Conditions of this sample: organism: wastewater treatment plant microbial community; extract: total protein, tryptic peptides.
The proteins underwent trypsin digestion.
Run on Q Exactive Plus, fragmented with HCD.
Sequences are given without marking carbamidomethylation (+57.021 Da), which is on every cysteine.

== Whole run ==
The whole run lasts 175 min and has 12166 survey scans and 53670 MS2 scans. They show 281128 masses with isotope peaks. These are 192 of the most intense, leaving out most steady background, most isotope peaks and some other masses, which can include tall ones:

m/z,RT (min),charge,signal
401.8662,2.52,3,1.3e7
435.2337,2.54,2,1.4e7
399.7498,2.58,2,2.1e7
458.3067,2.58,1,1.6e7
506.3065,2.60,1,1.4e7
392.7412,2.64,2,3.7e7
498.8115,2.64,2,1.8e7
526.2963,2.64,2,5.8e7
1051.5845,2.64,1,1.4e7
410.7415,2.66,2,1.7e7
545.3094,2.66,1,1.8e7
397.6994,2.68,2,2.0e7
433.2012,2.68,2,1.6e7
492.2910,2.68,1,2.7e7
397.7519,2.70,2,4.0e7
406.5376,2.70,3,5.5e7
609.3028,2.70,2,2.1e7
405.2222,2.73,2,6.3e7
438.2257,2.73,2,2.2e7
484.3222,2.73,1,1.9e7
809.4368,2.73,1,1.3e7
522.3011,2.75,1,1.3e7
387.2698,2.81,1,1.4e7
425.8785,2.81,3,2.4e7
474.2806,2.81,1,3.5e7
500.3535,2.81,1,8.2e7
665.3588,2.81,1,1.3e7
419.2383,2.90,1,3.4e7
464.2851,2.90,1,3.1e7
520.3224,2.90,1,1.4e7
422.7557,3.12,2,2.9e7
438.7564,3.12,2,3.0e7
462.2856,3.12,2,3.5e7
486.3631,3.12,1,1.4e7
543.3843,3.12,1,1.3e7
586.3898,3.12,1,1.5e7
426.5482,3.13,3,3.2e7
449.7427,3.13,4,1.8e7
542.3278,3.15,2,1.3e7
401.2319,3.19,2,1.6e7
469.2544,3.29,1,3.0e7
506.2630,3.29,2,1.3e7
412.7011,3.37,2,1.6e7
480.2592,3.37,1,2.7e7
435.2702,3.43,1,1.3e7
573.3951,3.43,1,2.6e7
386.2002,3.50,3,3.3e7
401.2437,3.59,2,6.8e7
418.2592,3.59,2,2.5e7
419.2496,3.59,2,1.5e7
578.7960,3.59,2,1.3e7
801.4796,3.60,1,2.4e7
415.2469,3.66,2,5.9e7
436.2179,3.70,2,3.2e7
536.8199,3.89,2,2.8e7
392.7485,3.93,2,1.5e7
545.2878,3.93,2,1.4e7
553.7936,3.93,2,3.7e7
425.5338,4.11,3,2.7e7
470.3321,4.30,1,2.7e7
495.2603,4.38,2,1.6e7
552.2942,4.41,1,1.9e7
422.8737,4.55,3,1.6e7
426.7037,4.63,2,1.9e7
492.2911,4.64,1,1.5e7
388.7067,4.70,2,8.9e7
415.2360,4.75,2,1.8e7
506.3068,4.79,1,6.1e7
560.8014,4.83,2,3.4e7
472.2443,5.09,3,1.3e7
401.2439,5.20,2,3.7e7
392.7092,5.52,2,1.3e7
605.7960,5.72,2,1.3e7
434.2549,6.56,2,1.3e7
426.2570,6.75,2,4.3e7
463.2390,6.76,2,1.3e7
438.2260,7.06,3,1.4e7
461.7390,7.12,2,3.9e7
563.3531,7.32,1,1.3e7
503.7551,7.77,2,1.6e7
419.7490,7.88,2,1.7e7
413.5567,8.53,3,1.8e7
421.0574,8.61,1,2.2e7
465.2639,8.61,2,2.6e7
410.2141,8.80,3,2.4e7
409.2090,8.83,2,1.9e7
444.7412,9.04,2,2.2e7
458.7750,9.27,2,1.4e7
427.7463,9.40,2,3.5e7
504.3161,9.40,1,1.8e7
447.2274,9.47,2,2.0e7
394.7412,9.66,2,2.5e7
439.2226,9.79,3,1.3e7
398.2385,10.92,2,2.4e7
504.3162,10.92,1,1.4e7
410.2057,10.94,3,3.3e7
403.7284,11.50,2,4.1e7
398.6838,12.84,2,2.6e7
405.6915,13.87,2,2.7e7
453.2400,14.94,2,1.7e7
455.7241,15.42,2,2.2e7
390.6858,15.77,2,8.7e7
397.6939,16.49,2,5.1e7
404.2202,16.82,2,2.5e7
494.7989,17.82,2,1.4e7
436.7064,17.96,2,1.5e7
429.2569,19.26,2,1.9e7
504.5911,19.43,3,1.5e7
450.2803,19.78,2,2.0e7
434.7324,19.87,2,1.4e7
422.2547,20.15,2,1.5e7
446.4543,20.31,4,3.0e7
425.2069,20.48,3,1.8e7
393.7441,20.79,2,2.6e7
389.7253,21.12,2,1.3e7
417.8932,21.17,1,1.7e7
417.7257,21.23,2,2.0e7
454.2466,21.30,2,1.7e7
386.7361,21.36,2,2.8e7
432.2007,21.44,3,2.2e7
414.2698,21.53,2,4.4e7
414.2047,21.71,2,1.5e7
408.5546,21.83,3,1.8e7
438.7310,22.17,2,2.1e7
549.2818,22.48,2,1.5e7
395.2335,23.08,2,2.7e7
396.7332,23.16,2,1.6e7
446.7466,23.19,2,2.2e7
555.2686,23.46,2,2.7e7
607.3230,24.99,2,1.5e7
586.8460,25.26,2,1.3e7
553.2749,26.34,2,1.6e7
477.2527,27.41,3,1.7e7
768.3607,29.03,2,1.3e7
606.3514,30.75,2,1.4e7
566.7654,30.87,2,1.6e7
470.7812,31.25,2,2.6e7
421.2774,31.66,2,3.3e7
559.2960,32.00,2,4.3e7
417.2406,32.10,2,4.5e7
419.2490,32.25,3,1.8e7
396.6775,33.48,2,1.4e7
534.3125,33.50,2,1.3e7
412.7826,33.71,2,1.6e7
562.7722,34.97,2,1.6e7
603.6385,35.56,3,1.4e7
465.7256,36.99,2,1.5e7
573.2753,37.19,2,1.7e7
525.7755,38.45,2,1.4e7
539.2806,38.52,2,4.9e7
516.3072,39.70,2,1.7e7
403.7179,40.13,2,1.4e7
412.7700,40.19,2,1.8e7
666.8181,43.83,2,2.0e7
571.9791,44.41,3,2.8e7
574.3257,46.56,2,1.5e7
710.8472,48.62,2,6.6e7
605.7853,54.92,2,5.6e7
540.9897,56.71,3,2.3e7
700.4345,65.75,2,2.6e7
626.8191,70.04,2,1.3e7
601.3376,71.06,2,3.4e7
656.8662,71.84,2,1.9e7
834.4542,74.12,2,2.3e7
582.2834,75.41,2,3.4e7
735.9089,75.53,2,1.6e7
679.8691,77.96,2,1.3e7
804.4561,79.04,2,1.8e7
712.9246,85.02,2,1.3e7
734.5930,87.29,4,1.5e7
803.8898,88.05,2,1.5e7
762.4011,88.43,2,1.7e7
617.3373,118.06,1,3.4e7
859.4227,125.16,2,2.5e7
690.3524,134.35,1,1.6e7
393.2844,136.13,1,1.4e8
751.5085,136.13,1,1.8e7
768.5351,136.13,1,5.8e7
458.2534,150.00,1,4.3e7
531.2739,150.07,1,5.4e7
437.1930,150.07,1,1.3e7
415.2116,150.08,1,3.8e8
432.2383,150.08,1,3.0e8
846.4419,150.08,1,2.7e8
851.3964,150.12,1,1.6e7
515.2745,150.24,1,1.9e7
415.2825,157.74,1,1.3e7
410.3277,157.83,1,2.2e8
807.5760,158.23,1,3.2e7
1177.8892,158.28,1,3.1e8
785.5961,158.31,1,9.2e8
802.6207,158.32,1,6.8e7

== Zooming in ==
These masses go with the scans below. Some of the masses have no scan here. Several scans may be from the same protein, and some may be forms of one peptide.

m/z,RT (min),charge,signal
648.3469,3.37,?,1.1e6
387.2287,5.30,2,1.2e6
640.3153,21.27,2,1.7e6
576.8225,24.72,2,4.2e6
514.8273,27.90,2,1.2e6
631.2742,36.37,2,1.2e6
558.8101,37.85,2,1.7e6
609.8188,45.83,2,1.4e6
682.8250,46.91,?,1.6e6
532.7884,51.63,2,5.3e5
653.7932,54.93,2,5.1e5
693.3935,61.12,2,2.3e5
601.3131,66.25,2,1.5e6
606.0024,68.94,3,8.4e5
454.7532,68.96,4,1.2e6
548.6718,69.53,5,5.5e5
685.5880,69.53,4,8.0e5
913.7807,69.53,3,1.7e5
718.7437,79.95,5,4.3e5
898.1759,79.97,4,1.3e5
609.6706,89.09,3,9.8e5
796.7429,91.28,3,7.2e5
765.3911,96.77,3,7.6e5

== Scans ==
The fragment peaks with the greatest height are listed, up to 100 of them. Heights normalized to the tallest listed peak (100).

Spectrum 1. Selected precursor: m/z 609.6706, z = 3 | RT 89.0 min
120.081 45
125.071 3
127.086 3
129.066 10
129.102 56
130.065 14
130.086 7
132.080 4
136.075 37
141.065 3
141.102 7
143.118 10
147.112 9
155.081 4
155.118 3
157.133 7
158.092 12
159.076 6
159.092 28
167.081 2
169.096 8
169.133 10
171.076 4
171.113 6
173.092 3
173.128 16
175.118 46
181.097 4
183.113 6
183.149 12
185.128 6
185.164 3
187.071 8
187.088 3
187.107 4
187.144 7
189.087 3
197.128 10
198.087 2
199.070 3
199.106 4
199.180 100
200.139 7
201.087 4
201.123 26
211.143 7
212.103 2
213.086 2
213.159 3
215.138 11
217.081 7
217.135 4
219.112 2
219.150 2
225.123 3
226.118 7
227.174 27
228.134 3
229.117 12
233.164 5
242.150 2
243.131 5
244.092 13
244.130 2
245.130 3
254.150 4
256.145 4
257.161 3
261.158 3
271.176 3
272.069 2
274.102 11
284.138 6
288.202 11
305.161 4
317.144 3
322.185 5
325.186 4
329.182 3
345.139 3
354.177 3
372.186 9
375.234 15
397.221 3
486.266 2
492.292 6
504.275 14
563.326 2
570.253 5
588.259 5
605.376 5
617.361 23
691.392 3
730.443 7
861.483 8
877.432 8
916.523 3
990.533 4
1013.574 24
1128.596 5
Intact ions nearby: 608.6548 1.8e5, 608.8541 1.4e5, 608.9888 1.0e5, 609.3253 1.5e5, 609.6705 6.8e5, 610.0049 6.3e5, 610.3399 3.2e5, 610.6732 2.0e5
Explained peaks:
175.118 y1 +R
288.202 y2 +L
375.234 y3 +S
504.275 y4 +E
617.361 y5 +L
730.443 y6 +L
916.523 y7 +W
1013.574 y8 +P
1128.596 y9 +D
227.174 b2 +LI
158.092 y1-NH3
271.176 y2-NH3
486.266 y4-H2O
244.130 y4-NH3++
199.180 a2
244.092 int(DGA)
257.161 int(GAK)
274.102 int(TDG)
345.139 int(TDGA)
372.186 int(DGAK)
397.221 int(PWL)
159.092 imm. W
Candidate: LITDGAKDPWLLESLR, 0.99
Protein: Leucine-binding protein domain-containing protein (BN381_130109, R4YZU0, Candidatus Neomicrothrix)

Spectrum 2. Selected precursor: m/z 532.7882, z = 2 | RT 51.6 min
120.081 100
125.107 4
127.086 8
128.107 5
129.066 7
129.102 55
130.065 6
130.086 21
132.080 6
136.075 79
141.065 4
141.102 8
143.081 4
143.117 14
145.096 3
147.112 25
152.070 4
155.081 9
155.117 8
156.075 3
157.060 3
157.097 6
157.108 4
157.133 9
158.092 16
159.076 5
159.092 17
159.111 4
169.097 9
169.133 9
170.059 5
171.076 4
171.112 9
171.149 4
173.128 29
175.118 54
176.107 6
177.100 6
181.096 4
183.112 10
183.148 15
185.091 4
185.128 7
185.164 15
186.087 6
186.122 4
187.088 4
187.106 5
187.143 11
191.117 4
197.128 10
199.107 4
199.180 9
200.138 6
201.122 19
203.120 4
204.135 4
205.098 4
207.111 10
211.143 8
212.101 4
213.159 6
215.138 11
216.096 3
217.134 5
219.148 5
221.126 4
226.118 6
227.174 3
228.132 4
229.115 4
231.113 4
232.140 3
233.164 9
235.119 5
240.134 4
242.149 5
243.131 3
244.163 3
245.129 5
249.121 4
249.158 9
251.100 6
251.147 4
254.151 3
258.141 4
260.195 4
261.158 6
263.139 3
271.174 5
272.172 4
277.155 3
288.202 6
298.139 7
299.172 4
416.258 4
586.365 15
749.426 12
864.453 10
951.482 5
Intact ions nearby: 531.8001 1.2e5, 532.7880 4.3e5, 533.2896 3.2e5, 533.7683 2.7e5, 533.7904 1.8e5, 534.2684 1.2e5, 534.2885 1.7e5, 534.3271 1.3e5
Explained peaks:
175.118 y1 +R
288.202 y2 +L
416.258 y3 +Q
586.365 y5 +GL
749.426 y6 +Y
864.453 y7 +D
951.482 y8 +S
201.122 b2 +IS
157.108 y1-H2O
158.092 y1-NH3
271.174 y2-NH3
183.112 b2-H2O
298.139 b3-H2O
173.128 a2
299.172 int(GLQ)
136.075 imm. Y
Candidate: ISDYGLQLR, 0.99
Protein: Small ribosomal subunit protein uS4 (rpsD, A0A0F7KIW3, Nitrosomonas communis)

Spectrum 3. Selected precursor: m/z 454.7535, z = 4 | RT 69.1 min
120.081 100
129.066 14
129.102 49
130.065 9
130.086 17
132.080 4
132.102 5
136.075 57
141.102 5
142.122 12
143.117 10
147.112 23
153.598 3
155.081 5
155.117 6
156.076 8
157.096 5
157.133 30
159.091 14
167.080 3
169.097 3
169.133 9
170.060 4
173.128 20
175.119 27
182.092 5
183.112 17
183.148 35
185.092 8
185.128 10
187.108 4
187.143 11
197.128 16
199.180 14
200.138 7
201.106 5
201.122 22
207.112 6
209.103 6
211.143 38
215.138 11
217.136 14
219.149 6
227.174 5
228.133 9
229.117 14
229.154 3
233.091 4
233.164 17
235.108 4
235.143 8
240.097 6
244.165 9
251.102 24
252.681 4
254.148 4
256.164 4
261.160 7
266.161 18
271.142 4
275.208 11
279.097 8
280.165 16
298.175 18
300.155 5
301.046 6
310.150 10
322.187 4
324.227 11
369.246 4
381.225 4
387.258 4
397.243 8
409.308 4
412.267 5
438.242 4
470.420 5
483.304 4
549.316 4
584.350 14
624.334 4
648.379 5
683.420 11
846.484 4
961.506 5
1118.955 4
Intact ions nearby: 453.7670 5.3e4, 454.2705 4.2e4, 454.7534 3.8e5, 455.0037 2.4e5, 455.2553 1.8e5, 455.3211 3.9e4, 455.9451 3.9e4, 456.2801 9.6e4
Explained peaks:
147.112 y1 +K
275.208 y2 +K
412.267 y3 +H
483.304 y4 +A
584.350 y5 +T
683.420 y6 +V
846.484 y7 +Y
961.506 y8 +D
215.138 b2 +IT
129.102 y1-H2O
130.086 y1-NH3
197.128 b2-H2O
298.175 b3-H2O
397.243 b4-H2O
187.143 a2
300.155 int(AID)
310.150 int(TAH)
438.242 int(TAHK)
136.075 imm. Y
Candidate: ITTVQQAIDYVTAHKK, 0.99
Protein: Acyl carrier protein (acpP, A0A080LSR1, Candidatus Accumulibacter)

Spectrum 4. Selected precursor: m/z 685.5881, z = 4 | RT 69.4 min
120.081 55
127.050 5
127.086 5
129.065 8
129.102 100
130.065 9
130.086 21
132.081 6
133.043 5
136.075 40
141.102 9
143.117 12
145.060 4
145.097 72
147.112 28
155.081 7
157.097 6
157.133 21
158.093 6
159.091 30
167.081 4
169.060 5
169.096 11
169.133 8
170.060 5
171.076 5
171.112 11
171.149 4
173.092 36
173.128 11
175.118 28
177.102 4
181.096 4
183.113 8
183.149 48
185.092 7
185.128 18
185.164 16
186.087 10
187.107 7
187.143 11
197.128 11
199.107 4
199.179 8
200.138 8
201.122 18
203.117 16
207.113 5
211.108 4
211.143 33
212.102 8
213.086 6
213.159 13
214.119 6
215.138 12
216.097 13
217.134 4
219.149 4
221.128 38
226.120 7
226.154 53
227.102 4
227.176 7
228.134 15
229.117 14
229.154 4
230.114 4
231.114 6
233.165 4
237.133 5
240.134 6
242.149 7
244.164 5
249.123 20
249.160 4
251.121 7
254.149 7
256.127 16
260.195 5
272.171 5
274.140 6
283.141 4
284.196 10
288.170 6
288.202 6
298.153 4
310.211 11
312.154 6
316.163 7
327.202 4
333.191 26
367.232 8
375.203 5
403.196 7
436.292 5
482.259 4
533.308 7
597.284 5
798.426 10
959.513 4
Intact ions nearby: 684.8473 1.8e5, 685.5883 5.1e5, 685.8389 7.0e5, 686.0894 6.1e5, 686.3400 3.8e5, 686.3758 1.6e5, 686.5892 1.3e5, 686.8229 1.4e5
Explained peaks:
147.112 y1 +K
333.191 y2 +W
533.308 y4 +SI
798.426 y6 +HQ
173.092 b2 +TA
274.140 b3 +T
129.102 y1-H2O
130.086 y1-NH3
316.163 y2-NH3
155.081 b2-H2O
256.127 b3-H2O
403.196 b4-H2O
145.097 a2
310.211 int(PIV)
367.232 int(PIVG)
436.292 int(PKPI)
482.259 int(PIVGD)
597.284 int(PIVGDN(deam))
120.081 imm. F
159.091 imm. W
Candidate: TATFMPKPIVGDN(deam)GSGMHVHQSIWK, 0.85
Protein: Glutamine synthetase (ACCUM_2337, A0A5S4EI63, Candidatus Accumulibacter)

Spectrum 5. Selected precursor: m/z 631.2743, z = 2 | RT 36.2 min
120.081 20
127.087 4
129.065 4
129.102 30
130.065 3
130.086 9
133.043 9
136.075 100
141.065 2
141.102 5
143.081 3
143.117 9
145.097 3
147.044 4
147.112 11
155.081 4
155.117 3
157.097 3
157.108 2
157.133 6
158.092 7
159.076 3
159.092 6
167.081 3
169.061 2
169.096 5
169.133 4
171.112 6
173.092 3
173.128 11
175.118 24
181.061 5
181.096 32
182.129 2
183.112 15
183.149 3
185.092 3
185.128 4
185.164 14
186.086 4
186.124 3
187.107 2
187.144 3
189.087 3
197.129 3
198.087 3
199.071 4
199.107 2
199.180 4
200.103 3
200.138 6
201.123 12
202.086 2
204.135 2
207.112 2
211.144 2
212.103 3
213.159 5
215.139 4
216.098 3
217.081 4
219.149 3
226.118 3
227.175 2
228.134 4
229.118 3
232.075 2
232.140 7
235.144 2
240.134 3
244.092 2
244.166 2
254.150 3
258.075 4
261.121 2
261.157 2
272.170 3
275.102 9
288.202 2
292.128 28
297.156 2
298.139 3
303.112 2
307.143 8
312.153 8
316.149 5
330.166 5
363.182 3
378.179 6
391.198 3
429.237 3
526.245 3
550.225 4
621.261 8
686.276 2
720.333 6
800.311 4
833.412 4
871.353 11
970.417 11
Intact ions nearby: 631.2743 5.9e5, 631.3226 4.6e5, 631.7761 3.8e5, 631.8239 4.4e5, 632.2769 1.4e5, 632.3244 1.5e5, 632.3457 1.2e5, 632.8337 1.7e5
Explained peaks:
175.118 y1 +R
232.140 y2 +G
363.182 y3 +M
526.245 y4 +Y
686.276 y5 +C
800.311 y6 +N
871.353 y7 +A
970.417 y8 +V
292.128 b2 +YQ
391.198 b3 +V
157.108 y1-H2O
158.092 y1-NH3
275.102 b2-NH3
133.043 imm. C(cam)
136.075 imm. Y
Candidate: YQVANCYMGR, 0.99
Protein: fructose-bisphosphate aldolase (AAW31_12290, A0A0F7KHS0, Nitrosomonas communis)

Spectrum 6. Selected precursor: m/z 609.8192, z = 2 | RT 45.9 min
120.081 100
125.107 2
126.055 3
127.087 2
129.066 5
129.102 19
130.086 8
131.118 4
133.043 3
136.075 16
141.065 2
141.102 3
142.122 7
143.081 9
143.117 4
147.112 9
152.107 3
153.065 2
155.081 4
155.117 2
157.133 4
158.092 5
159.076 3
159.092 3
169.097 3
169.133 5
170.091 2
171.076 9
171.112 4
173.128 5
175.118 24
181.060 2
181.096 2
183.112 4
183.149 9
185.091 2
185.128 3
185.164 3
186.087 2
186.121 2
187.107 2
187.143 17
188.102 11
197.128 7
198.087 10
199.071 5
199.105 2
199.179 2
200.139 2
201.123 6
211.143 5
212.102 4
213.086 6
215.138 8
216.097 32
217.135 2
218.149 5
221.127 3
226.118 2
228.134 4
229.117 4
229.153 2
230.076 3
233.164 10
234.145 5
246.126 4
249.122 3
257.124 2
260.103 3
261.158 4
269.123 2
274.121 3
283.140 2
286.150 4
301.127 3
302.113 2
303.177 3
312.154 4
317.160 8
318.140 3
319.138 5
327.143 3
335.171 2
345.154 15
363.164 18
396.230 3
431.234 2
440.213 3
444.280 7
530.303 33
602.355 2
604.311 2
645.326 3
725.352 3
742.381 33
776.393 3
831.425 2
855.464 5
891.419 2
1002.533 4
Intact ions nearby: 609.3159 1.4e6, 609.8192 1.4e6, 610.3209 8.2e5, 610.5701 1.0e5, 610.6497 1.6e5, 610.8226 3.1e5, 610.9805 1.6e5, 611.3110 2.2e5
Explained peaks:
147.112 y1 +K
234.145 y2 +S
444.280 y4 +PI
604.311 y5 +C
776.393 y7 +AT
891.419 y8 +D
215.138 b2 +LT
129.102 y1-H2O
130.086 y1-NH3
197.128 b2-H2O
187.143 a2
133.043 imm. C(cam)
Candidate: LTLDATCPISK, 0.85
Protein: Periplasmic nitrate reductase (napA, A0ABX1TYP4, Candidatus Accumulibacter)

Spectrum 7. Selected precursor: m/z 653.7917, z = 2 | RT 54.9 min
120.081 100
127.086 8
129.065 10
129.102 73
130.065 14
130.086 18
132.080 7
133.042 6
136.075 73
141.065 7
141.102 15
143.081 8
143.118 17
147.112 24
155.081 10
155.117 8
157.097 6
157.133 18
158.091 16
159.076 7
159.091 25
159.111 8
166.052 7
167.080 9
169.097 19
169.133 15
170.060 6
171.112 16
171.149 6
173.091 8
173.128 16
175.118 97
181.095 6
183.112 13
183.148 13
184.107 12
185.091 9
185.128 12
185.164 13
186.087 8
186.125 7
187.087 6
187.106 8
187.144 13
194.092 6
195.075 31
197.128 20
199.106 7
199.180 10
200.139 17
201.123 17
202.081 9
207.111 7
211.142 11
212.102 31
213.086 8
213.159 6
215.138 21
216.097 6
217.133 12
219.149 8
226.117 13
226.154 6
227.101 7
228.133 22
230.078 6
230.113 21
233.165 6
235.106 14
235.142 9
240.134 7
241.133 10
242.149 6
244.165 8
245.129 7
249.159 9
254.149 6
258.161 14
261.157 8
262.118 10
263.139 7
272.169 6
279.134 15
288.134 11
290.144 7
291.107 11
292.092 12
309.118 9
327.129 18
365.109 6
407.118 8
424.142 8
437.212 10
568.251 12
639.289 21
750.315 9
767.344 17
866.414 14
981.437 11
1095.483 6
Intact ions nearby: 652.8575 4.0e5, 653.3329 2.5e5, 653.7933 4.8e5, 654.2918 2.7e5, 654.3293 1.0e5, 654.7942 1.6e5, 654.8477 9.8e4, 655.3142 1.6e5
Explained peaks:
175.118 y1 +R
290.144 y2 +D
437.212 y3 +F
568.251 y4 +M
639.289 y5 +A
767.344 y6 +Q
866.414 y7 +V
981.437 y8 +D
1095.483 y9 +N
212.102 b2 +NP
158.091 y1-NH3
750.315 y6-NH3
194.092 b2-H2O
195.075 b2-NH3
309.118 b3-NH3
424.142 b4-NH3
184.107 a2
327.129 int(PND)
120.081 imm. F
Candidate: NPNDVQAMFDR, 0.99
Protein: Copper-containing nitrite reductase (NIDE2534, D8PG56, Nitrospira defluvii)

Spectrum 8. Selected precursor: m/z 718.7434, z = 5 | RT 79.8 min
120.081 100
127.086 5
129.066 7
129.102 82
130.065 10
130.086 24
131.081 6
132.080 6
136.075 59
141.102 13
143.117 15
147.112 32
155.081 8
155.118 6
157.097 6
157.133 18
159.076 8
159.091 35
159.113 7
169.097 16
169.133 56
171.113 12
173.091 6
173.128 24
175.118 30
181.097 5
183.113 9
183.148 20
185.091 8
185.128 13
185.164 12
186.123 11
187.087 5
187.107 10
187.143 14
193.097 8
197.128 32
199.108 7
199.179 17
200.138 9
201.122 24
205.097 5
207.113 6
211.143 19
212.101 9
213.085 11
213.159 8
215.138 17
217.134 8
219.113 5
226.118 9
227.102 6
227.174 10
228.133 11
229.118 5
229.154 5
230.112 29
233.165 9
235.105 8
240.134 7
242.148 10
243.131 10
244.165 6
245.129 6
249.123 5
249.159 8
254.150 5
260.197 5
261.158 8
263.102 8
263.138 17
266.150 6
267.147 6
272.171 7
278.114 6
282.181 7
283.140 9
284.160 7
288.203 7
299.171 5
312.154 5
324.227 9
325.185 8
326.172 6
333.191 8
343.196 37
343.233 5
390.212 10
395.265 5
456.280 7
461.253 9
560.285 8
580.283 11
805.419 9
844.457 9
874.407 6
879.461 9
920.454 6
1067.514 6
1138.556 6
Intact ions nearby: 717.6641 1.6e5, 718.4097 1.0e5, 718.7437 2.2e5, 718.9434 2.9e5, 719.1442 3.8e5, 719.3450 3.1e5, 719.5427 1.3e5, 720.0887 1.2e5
Explained peaks:
147.112 y1 +K
333.191 y2 +W
390.212 y3 +G
461.253 y4 +A
805.419 y8
920.454 y9 +D
1067.514 y10 +F
1138.556 y11 +A
186.123 b2 +GK
580.283 b5 +EQH
879.461 b8 +VTV
129.102 y1-H2O
130.086 y1-NH3
169.097 b2-NH3
242.148 int(IAG)
266.150 int(PVS-H2O)
284.160 int(PVS)
120.081 imm. F
159.091 imm. W
Candidate: GKEQHVTVPVSAFDEDKFENGHAFDGSSIAGWK, 0.90
Protein: a variant or close relative of Glutamine synthetase (ACCUM_2337, A0A5S4EI63, Candidatus Accumulibacter)

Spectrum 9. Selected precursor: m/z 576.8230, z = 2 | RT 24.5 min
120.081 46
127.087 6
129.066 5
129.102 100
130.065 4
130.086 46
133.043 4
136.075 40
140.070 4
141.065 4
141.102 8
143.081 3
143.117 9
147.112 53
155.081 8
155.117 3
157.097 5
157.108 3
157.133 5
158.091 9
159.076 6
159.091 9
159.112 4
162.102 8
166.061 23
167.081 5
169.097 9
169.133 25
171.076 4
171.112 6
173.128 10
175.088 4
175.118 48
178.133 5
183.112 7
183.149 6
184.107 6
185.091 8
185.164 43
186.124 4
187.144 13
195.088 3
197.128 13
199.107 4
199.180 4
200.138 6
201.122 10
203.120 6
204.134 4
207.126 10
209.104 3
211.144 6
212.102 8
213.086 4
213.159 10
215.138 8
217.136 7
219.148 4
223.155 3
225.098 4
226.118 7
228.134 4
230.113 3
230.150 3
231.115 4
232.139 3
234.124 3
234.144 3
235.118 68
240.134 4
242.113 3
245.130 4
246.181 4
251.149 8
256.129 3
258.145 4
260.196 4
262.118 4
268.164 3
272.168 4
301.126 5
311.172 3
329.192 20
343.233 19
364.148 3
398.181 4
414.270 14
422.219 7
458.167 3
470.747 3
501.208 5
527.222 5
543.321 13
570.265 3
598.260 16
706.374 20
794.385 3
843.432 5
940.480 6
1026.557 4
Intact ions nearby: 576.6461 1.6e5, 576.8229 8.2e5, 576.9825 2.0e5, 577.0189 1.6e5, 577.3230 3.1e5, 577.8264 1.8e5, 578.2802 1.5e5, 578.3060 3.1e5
Explained peaks:
147.112 y1 +K
246.181 y2 +V
343.233 y3 +P
414.270 y4 +A
706.374 y6 +YE
843.432 y7 +H
422.219 y7++
940.480 y8 +P
470.747 y8++
213.159 b2 +LV
129.102 y1-H2O
130.086 y1-NH3
185.164 a2
268.164 int(APV)
364.148 int(YEA)
398.181 int(PHY)
501.208 int(HYEA)
527.222 int(PHYE)
598.260 int(PHYEA)
136.075 imm. Y
Candidate: LVPHYEAPVK, 0.99
Protein: Glutamine synthetase (ACCUM_2337, A0A5S4EI63, Candidatus Accumulibacter)

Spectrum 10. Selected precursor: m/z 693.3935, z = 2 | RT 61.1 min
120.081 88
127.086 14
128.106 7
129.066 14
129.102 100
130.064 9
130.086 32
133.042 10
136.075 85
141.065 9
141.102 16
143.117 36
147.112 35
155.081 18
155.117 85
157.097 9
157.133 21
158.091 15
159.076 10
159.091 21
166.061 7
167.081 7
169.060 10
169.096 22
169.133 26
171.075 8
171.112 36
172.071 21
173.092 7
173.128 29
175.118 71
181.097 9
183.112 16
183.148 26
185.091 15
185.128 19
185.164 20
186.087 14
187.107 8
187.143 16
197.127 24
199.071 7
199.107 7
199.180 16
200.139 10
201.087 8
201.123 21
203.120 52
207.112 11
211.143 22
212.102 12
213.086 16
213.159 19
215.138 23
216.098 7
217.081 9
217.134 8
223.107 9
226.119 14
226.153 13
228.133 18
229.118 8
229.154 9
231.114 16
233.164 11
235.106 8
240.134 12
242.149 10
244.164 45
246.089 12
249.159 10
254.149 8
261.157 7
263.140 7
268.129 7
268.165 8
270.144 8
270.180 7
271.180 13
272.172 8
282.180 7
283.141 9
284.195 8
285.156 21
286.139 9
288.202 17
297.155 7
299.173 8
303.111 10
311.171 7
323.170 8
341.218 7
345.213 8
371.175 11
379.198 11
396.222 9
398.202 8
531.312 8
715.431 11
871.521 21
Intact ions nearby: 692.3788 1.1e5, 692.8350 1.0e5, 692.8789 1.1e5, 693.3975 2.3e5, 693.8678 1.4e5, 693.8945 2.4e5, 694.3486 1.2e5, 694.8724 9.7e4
Explained peaks:
147.112 y1 +K
244.164 y2 +P
345.213 y3 +T
531.312 y5 +VS
715.431 y7 +AI
871.521 y9 +GV
231.114 b2 +VM
129.102 y1-H2O
130.086 y1-NH3
226.153 y2-H2O
203.120 a2
Candidate: VMNGLGVAIVSTPK, 0.85
Protein: Small ribosomal subunit protein uS8 (rpsH, A0A6A7RWE9, Candidatus Accumulibacter)

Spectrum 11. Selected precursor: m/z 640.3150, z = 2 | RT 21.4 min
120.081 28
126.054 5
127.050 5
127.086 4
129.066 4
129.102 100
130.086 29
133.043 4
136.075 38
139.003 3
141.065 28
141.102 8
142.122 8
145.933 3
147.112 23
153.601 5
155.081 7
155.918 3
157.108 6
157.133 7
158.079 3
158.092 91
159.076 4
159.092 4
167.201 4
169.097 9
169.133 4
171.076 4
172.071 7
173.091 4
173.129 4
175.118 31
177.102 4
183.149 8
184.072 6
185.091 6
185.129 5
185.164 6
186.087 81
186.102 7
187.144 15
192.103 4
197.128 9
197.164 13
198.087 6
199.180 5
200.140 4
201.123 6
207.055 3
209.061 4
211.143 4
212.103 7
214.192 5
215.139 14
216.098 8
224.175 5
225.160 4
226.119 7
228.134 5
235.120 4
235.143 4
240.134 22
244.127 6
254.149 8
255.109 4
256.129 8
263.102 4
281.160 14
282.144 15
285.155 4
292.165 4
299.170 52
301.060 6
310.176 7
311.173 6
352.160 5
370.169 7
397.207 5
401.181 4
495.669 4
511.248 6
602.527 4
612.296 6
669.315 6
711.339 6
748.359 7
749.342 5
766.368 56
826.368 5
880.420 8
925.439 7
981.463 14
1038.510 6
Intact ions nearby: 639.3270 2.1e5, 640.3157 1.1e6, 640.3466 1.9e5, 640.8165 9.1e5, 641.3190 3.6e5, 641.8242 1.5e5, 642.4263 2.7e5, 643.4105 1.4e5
Explained peaks:
147.112 y1 +K
310.176 y2 +Y
397.207 y3 +S
511.248 y4 +N
612.296 y5 +T
669.315 y6 +G
766.368 y7 +P
880.420 y8 +N
981.463 y9 +T
186.087 b2 +NA
299.170 b3 +I
129.102 y1-H2O
130.086 y1-NH3
292.165 y2-H2O
748.359 y7-H2O
749.342 y7-NH3
281.160 b3-H2O
282.144 b3-NH3
158.092 a2
127.086 int(PG-CO)
141.065 int(GT-H2O)
155.081 int(PG)
157.133 int(AI-CO)
159.076 int(GT)
185.129 int(AI)
187.144 int(IT-CO)
197.128 int(IT-H2O)
198.087 int(TN-H2O)
212.103 int(NP)
215.139 int(IT)
216.098 int(TN)
256.129 int(PGT)
370.169 int(TNPG)
136.075 imm. Y
Candidate: NAITNPGTNSYK, 0.99
Protein: Glutamine synthetase (ACCUM_2337, A0A5S4EI63, Candidatus Accumulibacter)

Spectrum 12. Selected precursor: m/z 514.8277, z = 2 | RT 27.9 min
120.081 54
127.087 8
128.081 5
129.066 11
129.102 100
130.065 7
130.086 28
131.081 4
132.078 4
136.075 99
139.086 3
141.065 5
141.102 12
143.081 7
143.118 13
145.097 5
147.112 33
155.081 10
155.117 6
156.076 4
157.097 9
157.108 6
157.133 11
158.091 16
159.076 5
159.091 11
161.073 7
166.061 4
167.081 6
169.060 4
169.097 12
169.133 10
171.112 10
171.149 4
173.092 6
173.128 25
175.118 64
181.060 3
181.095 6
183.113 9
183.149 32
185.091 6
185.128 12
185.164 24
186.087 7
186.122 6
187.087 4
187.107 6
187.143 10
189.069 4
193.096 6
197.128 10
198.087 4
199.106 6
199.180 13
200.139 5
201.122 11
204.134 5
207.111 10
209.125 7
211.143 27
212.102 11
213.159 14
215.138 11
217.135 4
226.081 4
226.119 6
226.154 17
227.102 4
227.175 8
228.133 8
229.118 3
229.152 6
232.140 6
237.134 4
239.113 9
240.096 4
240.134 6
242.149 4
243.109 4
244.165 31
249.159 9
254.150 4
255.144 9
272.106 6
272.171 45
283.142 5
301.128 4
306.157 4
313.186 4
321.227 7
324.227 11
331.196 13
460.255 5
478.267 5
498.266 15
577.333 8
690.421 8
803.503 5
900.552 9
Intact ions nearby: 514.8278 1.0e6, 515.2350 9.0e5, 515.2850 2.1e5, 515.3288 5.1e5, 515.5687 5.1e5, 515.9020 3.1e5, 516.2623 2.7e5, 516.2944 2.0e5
Explained peaks:
147.112 y1 +K
244.165 y2 +P
331.196 y3 +S
478.267 y4 +F
577.333 y5 +V
690.421 y6 +I
803.503 y7 +L
900.552 y8 +P
226.154 b2 +KP
129.102 y1-H2O
130.086 y1-NH3
313.186 y3-H2O
460.255 y4-H2O
209.125 b2-NH3
321.227 b3-H2O
120.081 imm. F
Candidate: KPLIVFSPK, 0.99
Protein: oxoglutarate dehydrogenase (succinyl-transferring) (E4Q23_05240, A0ABX1TUT0, Candidatus Accumulibacter)

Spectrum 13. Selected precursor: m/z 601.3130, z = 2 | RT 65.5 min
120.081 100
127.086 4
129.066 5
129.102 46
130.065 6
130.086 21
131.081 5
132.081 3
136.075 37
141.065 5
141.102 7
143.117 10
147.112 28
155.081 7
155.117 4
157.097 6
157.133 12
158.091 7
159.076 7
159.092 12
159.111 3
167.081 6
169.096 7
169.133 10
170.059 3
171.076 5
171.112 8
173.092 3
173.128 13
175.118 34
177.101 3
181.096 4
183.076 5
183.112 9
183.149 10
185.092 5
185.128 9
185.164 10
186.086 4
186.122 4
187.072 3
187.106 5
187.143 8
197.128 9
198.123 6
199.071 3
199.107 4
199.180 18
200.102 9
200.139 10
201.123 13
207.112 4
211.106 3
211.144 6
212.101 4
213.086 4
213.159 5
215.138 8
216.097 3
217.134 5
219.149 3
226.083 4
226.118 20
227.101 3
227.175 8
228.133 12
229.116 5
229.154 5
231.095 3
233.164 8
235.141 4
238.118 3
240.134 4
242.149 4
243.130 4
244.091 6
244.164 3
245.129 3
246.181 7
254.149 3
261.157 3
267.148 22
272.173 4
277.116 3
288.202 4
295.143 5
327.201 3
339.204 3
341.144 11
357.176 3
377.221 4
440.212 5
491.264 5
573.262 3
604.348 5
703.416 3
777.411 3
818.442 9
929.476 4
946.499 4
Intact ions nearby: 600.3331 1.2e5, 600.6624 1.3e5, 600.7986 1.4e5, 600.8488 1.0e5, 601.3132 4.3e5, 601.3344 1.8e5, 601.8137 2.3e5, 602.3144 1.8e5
Explained peaks:
147.112 y1 +K
246.181 y2 +V
377.221 y3 +M
491.264 y4 +N
604.348 y5 +I
703.416 y6 +V
818.442 y7 +D
946.499 y8 +Q
159.076 b2 +AS
129.102 y1-H2O
130.086 y1-NH3
229.154 y2-NH3
929.476 y8-NH3
141.065 b2-H2O
238.118 b3-H2O
131.081 a2
228.133 a3
Candidate: ASPQDVINMVK, 0.99
Protein: Glutamine synthetase (ACCUM_2337, A0A5S4EI63, Candidatus Accumulibacter)

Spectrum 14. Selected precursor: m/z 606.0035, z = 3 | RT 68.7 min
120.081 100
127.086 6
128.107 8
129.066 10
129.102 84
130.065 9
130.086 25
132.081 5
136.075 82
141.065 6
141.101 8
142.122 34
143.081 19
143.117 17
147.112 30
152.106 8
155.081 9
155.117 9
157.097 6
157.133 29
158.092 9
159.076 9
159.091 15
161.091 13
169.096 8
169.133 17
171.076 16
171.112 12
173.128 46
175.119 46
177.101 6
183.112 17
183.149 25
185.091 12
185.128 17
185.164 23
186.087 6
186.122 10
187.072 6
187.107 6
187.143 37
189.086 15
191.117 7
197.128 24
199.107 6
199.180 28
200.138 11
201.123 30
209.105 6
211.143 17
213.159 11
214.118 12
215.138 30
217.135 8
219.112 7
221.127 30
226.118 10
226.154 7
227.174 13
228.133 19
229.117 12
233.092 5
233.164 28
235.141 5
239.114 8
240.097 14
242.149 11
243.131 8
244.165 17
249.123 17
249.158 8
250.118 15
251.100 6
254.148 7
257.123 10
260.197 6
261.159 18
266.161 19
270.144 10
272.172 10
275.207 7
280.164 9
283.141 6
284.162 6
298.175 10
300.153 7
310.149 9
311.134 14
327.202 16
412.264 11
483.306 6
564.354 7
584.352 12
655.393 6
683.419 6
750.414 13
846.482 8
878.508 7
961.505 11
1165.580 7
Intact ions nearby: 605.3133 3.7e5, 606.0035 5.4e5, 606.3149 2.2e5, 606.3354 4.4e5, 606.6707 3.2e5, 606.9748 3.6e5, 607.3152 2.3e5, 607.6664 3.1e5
The same neutral mass as scan 3, in a different charge state and at about the same time. Shared peaks include that scan's y1, y2, y3, y4, y5, y6, y7 and y8.
Explained peaks:
147.112 y1 +K
275.207 y2 +K
412.264 y3 +H
483.306 y4 +A
584.352 y5 +T
683.419 y6 +V
846.482 y7 +Y
961.505 y8 +D
215.138 b2 +IT
129.102 y1-H2O
130.086 y1-NH3
284.162 y5-NH3++
197.128 b2-H2O
298.175 b3-H2O
187.143 a2
136.075 imm. Y
Candidate: ITTVQQAIDYVTAHKK, 0.99
Protein: Acyl carrier protein (acpP, A0A080LSR1, Candidatus Accumulibacter)

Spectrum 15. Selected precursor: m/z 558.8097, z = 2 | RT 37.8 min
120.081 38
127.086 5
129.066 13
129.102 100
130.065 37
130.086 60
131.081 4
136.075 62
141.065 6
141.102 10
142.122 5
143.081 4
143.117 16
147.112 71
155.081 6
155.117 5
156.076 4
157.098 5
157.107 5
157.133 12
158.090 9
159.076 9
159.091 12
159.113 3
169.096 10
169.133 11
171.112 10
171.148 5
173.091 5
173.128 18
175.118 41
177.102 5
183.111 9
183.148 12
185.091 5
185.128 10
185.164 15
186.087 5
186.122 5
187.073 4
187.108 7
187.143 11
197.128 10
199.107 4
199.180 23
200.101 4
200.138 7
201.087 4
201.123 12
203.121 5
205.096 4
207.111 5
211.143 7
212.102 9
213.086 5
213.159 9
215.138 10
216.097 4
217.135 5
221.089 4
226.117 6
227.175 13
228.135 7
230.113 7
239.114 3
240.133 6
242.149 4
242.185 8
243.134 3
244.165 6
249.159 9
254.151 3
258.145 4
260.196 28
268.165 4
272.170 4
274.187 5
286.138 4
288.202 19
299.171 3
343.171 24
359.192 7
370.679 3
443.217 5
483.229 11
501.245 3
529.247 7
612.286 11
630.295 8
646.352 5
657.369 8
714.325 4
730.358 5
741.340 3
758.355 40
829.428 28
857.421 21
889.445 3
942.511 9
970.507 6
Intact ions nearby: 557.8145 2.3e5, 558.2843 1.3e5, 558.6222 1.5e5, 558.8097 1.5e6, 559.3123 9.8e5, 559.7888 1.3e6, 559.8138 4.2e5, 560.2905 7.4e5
Explained peaks:
147.112 y1 +K
260.196 y2 +L
244.165 y4++ +QV
343.171 b3 +RAD
529.247 b4 +W
630.295 b5 +T
758.355 b6 +Q
857.421 b7 +V
970.507 b8 +L
129.102 y1-H2O
130.086 y1-NH3
242.185 y2-H2O
612.286 b5-H2O
370.679 b6-H2O++
730.358 a6
829.428 a7
942.511 a8
159.091 imm. W
Candidate: RADWTQVLK, 0.85
Protein: Glutamine synthetase (ACCUM_2337, A0A5S4EI63, Candidatus Accumulibacter)

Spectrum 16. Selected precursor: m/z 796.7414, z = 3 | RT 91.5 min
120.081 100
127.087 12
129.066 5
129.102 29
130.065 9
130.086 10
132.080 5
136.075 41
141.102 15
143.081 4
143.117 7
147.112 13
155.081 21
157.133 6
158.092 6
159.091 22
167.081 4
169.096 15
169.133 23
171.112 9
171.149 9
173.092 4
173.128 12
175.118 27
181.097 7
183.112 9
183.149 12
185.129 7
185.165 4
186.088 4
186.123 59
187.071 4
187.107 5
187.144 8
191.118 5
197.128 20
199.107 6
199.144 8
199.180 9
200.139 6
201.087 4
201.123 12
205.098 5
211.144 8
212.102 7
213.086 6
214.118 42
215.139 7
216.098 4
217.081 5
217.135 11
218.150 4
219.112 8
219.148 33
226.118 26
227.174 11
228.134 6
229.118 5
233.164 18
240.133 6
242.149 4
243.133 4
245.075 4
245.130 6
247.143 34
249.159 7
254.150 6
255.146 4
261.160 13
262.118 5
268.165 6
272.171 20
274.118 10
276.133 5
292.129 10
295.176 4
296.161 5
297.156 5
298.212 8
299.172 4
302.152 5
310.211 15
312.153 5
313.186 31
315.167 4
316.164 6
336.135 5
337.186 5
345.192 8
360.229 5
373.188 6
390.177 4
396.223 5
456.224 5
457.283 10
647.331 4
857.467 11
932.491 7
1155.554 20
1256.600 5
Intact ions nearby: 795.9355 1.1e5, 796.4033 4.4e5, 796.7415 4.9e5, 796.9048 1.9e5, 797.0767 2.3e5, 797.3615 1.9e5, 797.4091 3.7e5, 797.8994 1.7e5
Explained peaks:
175.118 y1 +R
272.171 y2 +P
1155.554 y10
1256.600 y11 +T
214.118 b2 +NV
313.186 b3 +V
158.092 y1-NH3
255.146 y2-NH3
295.176 b3-H2O
296.161 b3-NH3
186.123 a2
226.118 int(PGA)
268.165 int(LPG)
276.133 int(GAF)
298.212 int(VVV)
373.188 int(PGAF)
120.081 imm. F
Candidate: NVVVFSLPGAFTPTCSTSHLPR picked at isotope +1, 0.65
Protein: Glutathione-dependent peroxiredoxin (E4Q23_05025, A0ABX1TWH4, Candidatus Accumulibacter), if the peptide is right

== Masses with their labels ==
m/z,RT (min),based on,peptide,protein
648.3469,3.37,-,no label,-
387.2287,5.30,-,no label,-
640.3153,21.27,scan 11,NAITNPGTNSYK,Glutamine synthetase (A0A5S4EI63)
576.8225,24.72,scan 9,LVPHYEAPVK,Glutamine synthetase (A0A5S4EI63)
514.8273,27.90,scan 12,KPLIVFSPK,oxoglutarate dehydrogenase (succinyl-transferring) (A0ABX1TUT0)
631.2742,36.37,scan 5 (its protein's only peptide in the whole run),YQVANCYMGR,fructose-bisphosphate aldolase (A0A0F7KHS0) (rests on one peptide)
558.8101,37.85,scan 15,RADWTQVLK,Glutamine synthetase (A0A5S4EI63)
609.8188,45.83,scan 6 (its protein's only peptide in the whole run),LTLDATCPISK,napA (rests on one peptide)
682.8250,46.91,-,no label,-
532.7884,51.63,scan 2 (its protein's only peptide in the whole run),ISDYGLQLR,rpsD (rests on one peptide)
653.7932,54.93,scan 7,NPNDVQAMFDR,Copper-containing nitrite reductase (D8PG56)
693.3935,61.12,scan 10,VMNGLGVAIVSTPK,rpsH
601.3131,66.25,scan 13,ASPQDVINMVK,Glutamine synthetase (A0A5S4EI63)
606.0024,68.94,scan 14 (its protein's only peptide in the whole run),ITTVQQAIDYVTAHKK,acpP (rests on one peptide)
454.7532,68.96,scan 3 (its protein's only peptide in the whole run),ITTVQQAIDYVTAHKK,acpP (rests on one peptide)
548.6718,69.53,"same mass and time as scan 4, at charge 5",TATFMPKPIVGDN(deam)GSGMHVHQSIWK,Glutamine synthetase (A0A5S4EI63)
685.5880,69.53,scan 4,TATFMPKPIVGDN(deam)GSGMHVHQSIWK,Glutamine synthetase (A0A5S4EI63)
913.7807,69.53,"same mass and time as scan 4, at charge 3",TATFMPKPIVGDN(deam)GSGMHVHQSIWK,Glutamine synthetase (A0A5S4EI63)
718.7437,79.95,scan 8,GKEQHVTVPVSAFDEDKFENGHAFDGSSIAGWK,a variant or close relative of Glutamine synthetase (A0A5S4EI63)
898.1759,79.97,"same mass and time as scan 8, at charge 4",GKEQHVTVPVSAFDEDKFENGHAFDGSSIAGWK,a variant or close relative of Glutamine synthetase (A0A5S4EI63)
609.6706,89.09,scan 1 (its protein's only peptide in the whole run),LITDGAKDPWLLESLR,Leucine-binding protein domain-containing protein (R4YZU0) (rests on one peptide)
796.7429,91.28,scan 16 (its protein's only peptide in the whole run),NVVVFSLPGAFTPTCSTSHLPR picked at isotope +1 (uncertain),"Glutathione-dependent peroxiredoxin (A0ABX1TWH4), if the peptide is right (rests on one peptide)"
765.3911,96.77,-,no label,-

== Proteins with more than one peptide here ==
- Scans 4, 8, 9, 11, 13 and 15: 6 peptides of Glutamine synthetase (ACCUM_2337, A0A5S4EI63, Candidatus Accumulibacter) or of its close relatives.